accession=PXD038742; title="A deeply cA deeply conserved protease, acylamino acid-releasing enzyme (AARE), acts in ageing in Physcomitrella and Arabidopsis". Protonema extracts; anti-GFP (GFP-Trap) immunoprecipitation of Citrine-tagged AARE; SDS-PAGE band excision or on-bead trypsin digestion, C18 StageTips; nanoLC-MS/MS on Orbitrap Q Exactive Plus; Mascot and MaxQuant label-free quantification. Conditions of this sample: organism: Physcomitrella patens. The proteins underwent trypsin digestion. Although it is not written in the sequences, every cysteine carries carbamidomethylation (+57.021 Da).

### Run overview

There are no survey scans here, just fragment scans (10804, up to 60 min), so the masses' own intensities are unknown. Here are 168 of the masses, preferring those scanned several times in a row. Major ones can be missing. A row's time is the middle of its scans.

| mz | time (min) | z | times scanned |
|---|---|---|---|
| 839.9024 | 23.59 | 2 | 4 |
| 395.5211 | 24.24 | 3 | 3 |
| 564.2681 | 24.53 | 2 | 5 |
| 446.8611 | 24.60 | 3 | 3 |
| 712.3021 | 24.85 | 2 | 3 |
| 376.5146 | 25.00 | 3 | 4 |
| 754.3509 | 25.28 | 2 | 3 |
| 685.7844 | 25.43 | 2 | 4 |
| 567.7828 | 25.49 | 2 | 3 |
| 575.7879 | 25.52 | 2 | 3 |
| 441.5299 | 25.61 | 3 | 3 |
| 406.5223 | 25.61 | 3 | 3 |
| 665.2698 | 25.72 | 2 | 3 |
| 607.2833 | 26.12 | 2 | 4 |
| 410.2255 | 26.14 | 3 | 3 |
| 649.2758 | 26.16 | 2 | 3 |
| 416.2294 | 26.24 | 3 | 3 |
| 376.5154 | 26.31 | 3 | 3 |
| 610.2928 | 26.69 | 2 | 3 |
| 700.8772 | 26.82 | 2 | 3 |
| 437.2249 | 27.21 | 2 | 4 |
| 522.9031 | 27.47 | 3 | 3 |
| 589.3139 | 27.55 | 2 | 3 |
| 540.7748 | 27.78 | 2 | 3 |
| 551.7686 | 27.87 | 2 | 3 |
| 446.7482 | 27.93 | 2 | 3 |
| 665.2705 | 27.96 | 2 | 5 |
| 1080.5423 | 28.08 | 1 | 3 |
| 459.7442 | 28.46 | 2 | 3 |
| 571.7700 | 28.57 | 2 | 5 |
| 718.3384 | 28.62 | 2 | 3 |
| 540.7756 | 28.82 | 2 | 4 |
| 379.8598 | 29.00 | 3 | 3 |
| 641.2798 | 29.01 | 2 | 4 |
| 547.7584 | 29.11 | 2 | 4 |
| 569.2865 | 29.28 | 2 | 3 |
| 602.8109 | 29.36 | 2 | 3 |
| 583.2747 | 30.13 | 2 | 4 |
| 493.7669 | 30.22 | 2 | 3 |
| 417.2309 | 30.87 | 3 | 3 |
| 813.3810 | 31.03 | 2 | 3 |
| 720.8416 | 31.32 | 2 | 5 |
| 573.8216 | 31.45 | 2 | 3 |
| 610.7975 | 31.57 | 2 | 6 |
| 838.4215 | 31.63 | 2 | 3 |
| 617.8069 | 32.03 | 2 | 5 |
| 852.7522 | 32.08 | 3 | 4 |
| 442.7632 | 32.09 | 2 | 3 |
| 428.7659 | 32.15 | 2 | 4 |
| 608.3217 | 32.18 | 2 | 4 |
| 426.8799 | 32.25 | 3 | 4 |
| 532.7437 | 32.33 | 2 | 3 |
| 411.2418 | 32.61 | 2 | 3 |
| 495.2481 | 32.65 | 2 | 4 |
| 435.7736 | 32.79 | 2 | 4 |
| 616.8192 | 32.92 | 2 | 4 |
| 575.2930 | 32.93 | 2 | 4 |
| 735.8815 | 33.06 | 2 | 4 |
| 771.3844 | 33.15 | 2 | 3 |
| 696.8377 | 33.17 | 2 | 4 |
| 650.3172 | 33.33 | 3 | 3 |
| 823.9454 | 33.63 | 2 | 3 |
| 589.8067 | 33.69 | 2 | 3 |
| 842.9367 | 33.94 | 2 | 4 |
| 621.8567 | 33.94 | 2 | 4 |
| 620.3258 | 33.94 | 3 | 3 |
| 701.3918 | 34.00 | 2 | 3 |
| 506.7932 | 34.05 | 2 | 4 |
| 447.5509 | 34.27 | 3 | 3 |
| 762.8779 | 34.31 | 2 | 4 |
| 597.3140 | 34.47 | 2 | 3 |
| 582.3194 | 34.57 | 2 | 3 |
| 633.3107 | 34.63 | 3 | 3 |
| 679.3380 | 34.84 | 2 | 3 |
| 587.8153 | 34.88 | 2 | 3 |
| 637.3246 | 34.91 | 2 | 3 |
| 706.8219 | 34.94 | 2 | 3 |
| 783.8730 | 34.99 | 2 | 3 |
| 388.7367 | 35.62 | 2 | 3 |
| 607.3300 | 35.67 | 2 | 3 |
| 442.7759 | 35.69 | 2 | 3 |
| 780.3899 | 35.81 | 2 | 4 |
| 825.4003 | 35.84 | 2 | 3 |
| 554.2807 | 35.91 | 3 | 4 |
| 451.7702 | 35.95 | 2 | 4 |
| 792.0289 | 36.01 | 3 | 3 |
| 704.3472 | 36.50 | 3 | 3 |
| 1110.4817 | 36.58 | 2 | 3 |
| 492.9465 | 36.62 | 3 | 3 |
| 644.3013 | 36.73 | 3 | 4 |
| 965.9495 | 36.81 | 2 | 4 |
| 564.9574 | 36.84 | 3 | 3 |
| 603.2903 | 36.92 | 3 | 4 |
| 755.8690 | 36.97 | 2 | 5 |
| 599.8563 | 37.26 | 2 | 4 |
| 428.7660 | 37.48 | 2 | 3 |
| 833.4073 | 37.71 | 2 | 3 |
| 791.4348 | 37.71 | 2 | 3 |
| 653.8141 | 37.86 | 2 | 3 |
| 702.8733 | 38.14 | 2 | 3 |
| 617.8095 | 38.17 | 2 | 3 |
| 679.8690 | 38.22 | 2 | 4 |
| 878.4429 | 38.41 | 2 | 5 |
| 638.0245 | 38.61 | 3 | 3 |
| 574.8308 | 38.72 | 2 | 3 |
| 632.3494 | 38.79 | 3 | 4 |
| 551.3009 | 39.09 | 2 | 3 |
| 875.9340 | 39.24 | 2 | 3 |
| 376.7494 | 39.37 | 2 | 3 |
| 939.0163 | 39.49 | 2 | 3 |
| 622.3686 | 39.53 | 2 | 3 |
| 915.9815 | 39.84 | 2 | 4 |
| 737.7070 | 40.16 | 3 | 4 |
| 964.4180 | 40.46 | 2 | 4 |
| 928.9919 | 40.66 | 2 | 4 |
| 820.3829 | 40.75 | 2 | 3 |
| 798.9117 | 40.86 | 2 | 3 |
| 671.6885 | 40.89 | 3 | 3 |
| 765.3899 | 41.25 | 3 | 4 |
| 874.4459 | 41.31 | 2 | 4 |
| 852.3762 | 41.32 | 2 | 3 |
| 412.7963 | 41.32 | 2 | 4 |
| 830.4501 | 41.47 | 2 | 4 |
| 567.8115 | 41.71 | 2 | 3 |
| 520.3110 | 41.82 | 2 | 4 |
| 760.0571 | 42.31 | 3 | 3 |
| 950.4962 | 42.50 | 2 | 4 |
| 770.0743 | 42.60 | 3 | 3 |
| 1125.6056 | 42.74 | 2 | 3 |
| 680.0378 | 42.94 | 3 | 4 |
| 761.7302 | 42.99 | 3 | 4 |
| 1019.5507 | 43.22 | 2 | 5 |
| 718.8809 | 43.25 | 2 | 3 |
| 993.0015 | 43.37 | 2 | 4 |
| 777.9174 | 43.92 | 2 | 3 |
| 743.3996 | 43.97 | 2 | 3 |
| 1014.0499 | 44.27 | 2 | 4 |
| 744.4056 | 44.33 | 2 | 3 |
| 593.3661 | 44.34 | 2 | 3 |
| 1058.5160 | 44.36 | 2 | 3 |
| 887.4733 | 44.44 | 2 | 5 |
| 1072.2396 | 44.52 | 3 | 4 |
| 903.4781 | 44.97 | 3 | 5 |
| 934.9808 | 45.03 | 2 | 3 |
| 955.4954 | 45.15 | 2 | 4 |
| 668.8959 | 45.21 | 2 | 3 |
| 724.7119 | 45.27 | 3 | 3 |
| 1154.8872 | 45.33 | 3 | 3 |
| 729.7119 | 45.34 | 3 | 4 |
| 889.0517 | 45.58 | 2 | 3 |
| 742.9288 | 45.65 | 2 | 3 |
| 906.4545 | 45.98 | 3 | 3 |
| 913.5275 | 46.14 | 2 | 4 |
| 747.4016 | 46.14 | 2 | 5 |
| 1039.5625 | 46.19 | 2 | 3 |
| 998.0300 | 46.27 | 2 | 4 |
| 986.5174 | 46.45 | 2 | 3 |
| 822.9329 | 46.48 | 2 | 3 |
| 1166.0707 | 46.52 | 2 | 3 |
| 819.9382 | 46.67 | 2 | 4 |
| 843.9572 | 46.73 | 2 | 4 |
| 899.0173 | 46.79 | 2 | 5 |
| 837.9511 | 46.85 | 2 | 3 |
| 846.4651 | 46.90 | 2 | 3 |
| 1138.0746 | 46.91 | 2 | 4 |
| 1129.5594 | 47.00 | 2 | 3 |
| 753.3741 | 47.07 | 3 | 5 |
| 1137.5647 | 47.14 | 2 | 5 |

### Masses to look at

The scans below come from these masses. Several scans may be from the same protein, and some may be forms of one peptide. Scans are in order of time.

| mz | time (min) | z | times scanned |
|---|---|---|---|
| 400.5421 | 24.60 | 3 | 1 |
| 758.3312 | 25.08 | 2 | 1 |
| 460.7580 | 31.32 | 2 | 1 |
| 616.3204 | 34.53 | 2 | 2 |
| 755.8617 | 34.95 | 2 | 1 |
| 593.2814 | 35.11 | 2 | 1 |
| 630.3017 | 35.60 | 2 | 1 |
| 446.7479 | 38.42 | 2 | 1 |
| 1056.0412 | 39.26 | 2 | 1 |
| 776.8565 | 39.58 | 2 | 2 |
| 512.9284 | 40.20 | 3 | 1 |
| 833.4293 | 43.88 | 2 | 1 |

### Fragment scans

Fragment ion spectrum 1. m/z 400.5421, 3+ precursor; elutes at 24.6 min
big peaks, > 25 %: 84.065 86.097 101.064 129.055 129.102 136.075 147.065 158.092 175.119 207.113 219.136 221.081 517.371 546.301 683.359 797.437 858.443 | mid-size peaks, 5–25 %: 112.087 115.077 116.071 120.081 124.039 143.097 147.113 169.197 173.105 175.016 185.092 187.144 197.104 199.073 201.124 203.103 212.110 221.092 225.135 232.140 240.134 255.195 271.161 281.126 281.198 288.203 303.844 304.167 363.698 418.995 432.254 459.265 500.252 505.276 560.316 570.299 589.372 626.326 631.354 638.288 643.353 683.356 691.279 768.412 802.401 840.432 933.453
Ranked matches: {"TVSTQHSLNGR": 0.90}
From: RRM domain-containing protein (LOC112290721, A0A2K1JLT7, Physcomitrium patens)
Assigned peaks: y1 (175.119), Imm-L/I (86.097), y1-17 (158.092), y6 (683.359), y5 (546.301), y2 (232.140), b2 (201.124), y9^2+ (500.252), Imm-R-17 (112.087), y4 (459.265)

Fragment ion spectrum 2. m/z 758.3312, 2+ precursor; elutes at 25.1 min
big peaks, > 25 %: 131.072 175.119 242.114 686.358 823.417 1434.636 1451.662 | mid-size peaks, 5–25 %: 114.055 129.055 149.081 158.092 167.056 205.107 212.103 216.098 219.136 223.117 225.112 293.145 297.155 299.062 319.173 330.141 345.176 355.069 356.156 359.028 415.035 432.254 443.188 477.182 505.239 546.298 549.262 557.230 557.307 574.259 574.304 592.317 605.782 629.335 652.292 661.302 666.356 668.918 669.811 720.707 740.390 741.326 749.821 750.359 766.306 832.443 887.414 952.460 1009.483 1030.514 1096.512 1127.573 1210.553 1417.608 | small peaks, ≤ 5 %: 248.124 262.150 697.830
Ranked matches: {"(+42.01)-AQNSGEHGM(+15.99)NLGSR": 0.99}
From: a variant or close relative of RRM domain-containing protein (LOC112290721, A0A2K1JLT7, Physcomitrium patens)
Assigned peaks: y8-64 (823.417), y1 (175.119), y7-64 (686.358), b2 (242.114), y10-64 (1009.483), y12-64 (1210.553), y8 (887.414), b1 (114.055), y11-64 (1096.512), y3 (319.173), y7 (750.359), precursor-17^2+ (749.821), b3 (356.156), b7 (766.306), y9-64 (952.460), b4 (443.188), y5 (546.298), y1-17 (158.092), y6-64 (629.335), b9-17^2+ (477.182), y4 (432.254), int(QNS) (330.141), y2 (262.150)

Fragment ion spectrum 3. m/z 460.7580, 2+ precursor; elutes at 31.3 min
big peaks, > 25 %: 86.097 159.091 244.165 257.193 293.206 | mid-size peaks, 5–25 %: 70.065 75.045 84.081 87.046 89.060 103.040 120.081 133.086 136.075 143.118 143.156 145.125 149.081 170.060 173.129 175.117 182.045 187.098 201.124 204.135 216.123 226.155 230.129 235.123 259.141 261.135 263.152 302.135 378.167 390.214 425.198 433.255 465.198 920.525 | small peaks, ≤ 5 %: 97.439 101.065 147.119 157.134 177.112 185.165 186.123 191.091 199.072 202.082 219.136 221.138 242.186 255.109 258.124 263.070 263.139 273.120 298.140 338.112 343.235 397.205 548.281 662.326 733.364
Ranked matches: not identified

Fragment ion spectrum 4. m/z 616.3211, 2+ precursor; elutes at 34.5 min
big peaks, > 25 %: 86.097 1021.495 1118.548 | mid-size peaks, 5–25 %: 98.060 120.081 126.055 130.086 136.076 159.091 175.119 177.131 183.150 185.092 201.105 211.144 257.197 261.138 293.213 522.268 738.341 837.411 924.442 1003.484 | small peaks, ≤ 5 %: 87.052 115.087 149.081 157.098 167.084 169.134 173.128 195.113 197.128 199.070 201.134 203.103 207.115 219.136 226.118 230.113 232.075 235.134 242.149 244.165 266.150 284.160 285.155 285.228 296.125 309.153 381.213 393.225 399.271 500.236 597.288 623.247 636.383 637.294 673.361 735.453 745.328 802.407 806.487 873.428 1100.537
Ranked matches: {"IPPSVTDEAFR": 0.99}
From: RRM domain-containing protein (LOC112290721, A0A2K1JLT7, Physcomitrium patens)
Assigned peaks: y9 (1021.495), y10 (1118.548), Imm-L/I (86.097), a2 (183.150), y1 (175.119), y8 (924.442), y6 (738.341), y4 (522.268), b2 (211.144), Imm-F (120.081), y7 (837.411), y9-18 (1003.484), int(PS) (185.092), y3 (393.225), int(PS-28) (157.098), int(PPSVTD) (597.288), y5 (637.294), int(PSV-18) (266.150), int(PS-18) (167.084), y10-18 (1100.537), int(PSV) (284.160), int(PP) (195.113), int(PPSV) (381.213), int(PSVTD) (500.236)

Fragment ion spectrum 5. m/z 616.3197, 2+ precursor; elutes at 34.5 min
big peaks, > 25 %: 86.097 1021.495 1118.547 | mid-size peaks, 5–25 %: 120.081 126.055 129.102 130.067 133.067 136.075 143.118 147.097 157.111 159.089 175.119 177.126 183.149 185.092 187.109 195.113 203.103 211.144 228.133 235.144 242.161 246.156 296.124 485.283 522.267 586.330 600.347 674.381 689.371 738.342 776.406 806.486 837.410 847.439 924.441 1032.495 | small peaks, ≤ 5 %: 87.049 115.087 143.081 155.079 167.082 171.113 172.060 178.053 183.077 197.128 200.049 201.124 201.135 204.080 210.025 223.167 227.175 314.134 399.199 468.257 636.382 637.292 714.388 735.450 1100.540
Same precursor as scan 4 and at about the same time. Recurring here: scan 4's y1, y4, y5, y6, y7, y8, y9 and y10.
Ranked matches: {"IPPSVTDEAFR": 0.99}
From: RRM domain-containing protein (LOC112290721, A0A2K1JLT7, Physcomitrium patens)
Assigned peaks: y9 (1021.495), y10 (1118.547), Imm-L/I (86.097), y1 (175.119), a2 (183.149), y8 (924.441), Imm-F (120.081), y6 (738.342), y4 (522.267), b2 (211.144), int(SV) (187.109), int(PS) (185.092), int(PP) (195.113), y7 (837.410), int(PS-18) (167.082), y10-18 (1100.540), y5 (637.292), int(VT) (201.124)

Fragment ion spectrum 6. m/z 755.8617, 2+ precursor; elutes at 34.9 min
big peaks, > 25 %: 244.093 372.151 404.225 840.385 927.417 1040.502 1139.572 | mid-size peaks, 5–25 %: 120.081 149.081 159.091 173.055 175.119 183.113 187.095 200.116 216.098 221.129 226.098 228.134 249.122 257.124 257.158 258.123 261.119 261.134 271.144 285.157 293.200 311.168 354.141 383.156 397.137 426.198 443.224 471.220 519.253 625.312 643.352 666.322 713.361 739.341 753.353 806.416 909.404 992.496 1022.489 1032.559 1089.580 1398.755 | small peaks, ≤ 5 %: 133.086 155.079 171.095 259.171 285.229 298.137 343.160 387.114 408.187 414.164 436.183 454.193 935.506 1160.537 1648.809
Ranked matches: {"DGAQVLSSSFDGTAR": 0.99}
From: WD40 repeat-containing protein SMU1 (LOC112284208, A9SYA1, Physcomitrium patens)
Assigned peaks: y10 (1040.502), y9 (927.417), y4 (404.225), y11 (1139.572), y8 (840.385), b3 (244.093), b4 (372.151), y1 (175.119), b2 (173.055), b5 (471.220), y7 (753.353), Imm-F (120.081), y10-18 (1022.489), int(GAQ) (257.124), int(QV) (228.134), b4-18 (354.141), y9-18 (909.404), y5 (519.253), y6 (666.322), y12-18^2+ (625.312), a5 (443.224), a3 (216.098), b5-17 (454.193)

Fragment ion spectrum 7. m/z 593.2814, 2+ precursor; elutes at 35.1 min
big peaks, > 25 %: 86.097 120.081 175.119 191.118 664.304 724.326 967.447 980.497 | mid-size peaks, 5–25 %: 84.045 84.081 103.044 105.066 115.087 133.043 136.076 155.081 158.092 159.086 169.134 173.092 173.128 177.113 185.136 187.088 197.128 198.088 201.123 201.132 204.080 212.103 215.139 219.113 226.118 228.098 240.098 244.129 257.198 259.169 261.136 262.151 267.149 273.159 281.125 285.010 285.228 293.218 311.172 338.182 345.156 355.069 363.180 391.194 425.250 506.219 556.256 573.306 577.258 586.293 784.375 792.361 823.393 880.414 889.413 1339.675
Ranked matches: {"AFSGVFADESR": 0.99}
From: Nucleoporin Nup133/Nup155-like N-terminal domain-containing protein (LOC112285760, A0A2K1K622, Physcomitrium patens)
Assigned peaks: Imm-F (120.081), y6 (724.326), a2 (191.118), y1 (175.119), y9 (967.447), int(SGV-18) (226.118), y5 (577.258), y3 (391.194), y8 (880.414), b2 (219.113), y2 (262.151), int(SGV) (244.129), y4 (506.219), b4-18 (345.156), y1-17 (158.092), Imm-E-18 (84.045), y7 (823.393)

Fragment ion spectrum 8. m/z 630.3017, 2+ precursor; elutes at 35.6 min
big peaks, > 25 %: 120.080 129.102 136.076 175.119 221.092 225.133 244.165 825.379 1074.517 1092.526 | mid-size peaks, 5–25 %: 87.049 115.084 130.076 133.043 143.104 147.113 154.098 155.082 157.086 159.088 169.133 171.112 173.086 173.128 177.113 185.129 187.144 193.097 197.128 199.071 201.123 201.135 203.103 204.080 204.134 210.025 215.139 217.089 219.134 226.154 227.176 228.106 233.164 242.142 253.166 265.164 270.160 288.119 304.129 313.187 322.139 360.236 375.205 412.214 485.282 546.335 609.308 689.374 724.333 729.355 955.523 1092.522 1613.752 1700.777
Ranked matches: {"YGTLTDAYMPK": 0.99}
From: RRM domain-containing protein (LOC112290721, A0A2K1JLT7, Physcomitrium patens)
Assigned peaks: Imm-Y (136.076), y2 (244.165), y1-18 (129.102), b2 (221.092), y7 (825.379), b3 (322.139), y1 (147.113), y2-18 (226.154), b3-18 (304.129), y3 (375.205), y6 (724.333), y5 (609.308), int(TDA) (288.119), a2 (193.097)

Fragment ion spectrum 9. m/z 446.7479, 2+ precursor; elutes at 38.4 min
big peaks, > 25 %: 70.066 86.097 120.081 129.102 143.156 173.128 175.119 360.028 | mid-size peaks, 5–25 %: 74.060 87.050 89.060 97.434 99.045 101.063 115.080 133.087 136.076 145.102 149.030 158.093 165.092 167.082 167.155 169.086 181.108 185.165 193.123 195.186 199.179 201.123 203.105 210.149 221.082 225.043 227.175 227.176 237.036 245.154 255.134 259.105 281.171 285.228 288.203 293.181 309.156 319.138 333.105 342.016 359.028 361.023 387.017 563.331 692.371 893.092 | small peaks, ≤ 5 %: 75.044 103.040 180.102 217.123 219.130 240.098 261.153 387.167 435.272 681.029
Ranked matches: {"SLEQFLR": 0.98}
From: Nucleoporin Nup133/Nup155-like N-terminal domain-containing protein (LOC112285760, A0A2K1K622, Physcomitrium patens)
Assigned peaks: Imm-L/I (86.097), a2 (173.128), Imm-F (120.081), y1 (175.119), b2 (201.123), y5 (692.371), y4 (563.331), y2 (288.203), y1-17 (158.093), y3 (435.272)

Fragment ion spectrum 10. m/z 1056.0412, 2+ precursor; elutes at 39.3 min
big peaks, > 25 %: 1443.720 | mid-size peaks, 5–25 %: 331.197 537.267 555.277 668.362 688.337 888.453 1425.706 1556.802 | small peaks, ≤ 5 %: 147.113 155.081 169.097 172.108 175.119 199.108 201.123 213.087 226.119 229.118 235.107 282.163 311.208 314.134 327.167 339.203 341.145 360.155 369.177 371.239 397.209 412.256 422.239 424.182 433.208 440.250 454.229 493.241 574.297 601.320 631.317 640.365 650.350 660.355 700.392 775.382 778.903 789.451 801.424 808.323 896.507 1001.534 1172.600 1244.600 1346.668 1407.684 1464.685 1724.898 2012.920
Ranked matches: {"DLTGPALPSSGNISIGGPGSASR": 0.99}
From: Nucleoporin Nup133/Nup155-like N-terminal domain-containing protein (LOC112285760, A0A2K1K622, Physcomitrium patens)
Assigned peaks: y16 (1443.720), y8 (688.337), y10 (888.453), y16-18 (1425.706), b6-18 (537.267), y17 (1556.802), b6 (555.277), b7 (668.362), int(GPA) (226.119), y13 (1172.600), b7-18 (650.350), y9 (801.424), y15 (1346.668), y7 (631.317), y6 (574.297), int(TGPA) (327.167), y11 (1001.534), y1 (175.119), int(PA) (169.097), a7 (640.365), y19 (1724.898), b2 (229.118), y17^2+ (778.903), int(GP) (155.081), int(GPAL) (339.203), a2 (201.123), b4-18 (369.177)

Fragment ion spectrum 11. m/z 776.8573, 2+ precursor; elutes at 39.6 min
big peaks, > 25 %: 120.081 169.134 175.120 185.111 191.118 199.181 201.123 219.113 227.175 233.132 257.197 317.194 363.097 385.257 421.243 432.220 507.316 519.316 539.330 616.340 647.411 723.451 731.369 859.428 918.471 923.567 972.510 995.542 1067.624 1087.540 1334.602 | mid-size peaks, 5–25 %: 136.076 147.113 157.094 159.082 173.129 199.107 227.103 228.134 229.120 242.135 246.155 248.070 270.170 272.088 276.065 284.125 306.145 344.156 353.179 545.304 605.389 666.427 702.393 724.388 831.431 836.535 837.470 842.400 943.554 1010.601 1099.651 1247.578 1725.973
Ranked matches: {"FASCDLQDALDAAR": 0.99}
From: Nucleoporin Nup133/Nup155-like N-terminal domain-containing protein (LOC112285760, A0A2K1K622, Physcomitrium patens)
Assigned peaks: Imm-F (120.081), y7 (731.369), y8 (859.428), y10 (1087.540), y9 (972.510), y6 (616.340), y1 (175.120), b2 (219.113), y3 (317.194), int(SCD) (363.097), a2 (191.118), y12 (1334.602), y4 (432.220), y11 (1247.578), y5 (545.304), y8-17 (842.400), y2 (246.155), b3 (306.145)

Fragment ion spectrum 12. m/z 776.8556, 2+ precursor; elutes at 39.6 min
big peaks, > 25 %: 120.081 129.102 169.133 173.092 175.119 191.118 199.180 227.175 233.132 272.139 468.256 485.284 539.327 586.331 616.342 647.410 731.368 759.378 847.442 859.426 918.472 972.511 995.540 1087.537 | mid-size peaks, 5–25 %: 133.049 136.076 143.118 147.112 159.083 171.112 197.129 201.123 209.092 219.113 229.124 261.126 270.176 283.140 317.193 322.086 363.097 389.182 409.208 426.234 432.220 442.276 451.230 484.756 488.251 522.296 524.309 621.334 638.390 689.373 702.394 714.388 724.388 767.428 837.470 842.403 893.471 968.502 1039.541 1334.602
The same precursor as scan 11 and at about the same time. The peaks in common include that scan's y3, y4, y6, y7, y8, y9, y10 and y12.
Ranked matches: {"FASCDLQDALDAAR": 0.99}
From: Nucleoporin Nup133/Nup155-like N-terminal domain-containing protein (LOC112285760, A0A2K1K622, Physcomitrium patens)
Assigned peaks: Imm-F (120.081), y1 (175.119), y7 (731.368), y8 (859.426), y6 (616.342), y10 (1087.537), y9 (972.511), a2 (191.118), y3 (317.193), int(SCD) (363.097), b2 (219.113), y12 (1334.602), y8-17 (842.403), y4 (432.220)

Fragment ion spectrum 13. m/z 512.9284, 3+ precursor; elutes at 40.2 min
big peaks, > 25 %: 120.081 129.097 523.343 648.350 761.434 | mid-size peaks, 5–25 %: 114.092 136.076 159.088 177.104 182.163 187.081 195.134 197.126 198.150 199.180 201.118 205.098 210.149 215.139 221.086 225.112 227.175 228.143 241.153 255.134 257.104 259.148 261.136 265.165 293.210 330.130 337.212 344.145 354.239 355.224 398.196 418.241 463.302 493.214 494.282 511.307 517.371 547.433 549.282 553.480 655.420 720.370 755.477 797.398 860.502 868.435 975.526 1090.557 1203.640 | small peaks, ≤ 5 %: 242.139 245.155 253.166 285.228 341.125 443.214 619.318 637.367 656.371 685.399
Ranked matches: {"FGELDDVIVMKDR": 0.99}
From: RRM domain-containing protein (LOC112290721, A0A2K1JLT7, Physcomitrium patens)
Assigned peaks: Imm-F (120.081), y5 (648.350), y6 (761.434), y4 (549.282), a2 (177.104), y9 (1090.557), b2 (205.098), int(LDD) (344.145), y8 (975.526), y7 (860.502), y3 (418.241), int(DDV) (330.130), y10 (1203.640), int(LDDV) (443.214)

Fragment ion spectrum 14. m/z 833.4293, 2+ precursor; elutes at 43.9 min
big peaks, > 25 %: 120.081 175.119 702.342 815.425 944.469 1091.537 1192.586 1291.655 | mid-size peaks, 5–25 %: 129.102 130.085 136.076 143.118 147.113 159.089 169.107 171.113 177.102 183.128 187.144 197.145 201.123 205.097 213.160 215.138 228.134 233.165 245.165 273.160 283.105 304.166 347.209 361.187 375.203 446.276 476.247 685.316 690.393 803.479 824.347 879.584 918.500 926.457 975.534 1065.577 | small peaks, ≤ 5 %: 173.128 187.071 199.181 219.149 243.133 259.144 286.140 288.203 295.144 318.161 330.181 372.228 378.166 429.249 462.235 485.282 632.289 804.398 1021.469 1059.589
Ranked matches: {"GIGFVTFEIPESVDR": 0.99}
From: RRM domain-containing protein (LOC112290721, A0A2K1JLT7, Physcomitrium patens)
Assigned peaks: y10 (1192.586), y6 (702.342), y11 (1291.655), Imm-F (120.081), y9 (1091.537), y7 (815.425), y8 (944.469), y1 (175.119), b3 (228.134), a2 (143.118), a4 (347.209), b2 (171.113), int(GF-28) (177.102), y4 (476.247), int(VT) (201.123), int(GF) (205.097), int(EI-28) (215.138), y6-17 (685.316), b4 (375.203), y8-18 (926.457), int(GFV) (304.166), int(EI) (243.133), int(VT-28) (173.128), int(TFE) (378.166)

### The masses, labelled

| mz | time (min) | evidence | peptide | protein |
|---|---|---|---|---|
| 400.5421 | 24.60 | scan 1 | TVSTQHSLNGR | RRM domain-containing protein (A0A2K1JLT7) |
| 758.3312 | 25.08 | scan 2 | (+42.01)-AQNSGEHGM(+15.99)NLGSR | a variant or close relative of RRM domain-containing protein (A0A2K1JLT7) |
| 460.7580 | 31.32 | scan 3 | unknown | - |
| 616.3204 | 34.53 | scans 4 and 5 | IPPSVTDEAFR | RRM domain-containing protein (A0A2K1JLT7) |
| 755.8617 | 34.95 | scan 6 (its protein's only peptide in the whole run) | DGAQVLSSSFDGTAR | WD40 repeat-containing protein SMU1 (A9SYA1) (rests on one peptide) |
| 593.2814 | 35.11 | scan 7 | AFSGVFADESR | Nucleoporin Nup133/Nup155-like N-terminal domain-containing protein (A0A2K1K622) |
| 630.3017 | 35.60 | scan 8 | YGTLTDAYMPK | RRM domain-containing protein (A0A2K1JLT7) |
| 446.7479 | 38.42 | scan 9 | SLEQFLR | Nucleoporin Nup133/Nup155-like N-terminal domain-containing protein (A0A2K1K622) |
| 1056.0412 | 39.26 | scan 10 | DLTGPALPSSGNISIGGPGSASR | Nucleoporin Nup133/Nup155-like N-terminal domain-containing protein (A0A2K1K622) |
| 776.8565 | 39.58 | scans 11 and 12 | FASCDLQDALDAAR | Nucleoporin Nup133/Nup155-like N-terminal domain-containing protein (A0A2K1K622) |
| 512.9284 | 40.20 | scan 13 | FGELDDVIVMKDR | RRM domain-containing protein (A0A2K1JLT7) |
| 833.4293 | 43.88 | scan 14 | GIGFVTFEIPESVDR | RRM domain-containing protein (A0A2K1JLT7) |

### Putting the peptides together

- Scans 1, 2, 4, 5, 8, 13 and 14: 6 peptides of RRM domain-containing protein (LOC112290721, A0A2K1JLT7, Physcomitrium patens) or of its close relatives.
- Scans 7, 9, 10, 11 and 12: 4 peptides of Nucleoporin Nup133/Nup155-like N-terminal domain-containing protein (LOC112285760, A0A2K1K622, Physcomitrium patens). These scans cover residues 29-42, 446-468, 721-727 and 1264-1274 of its 1517 residues.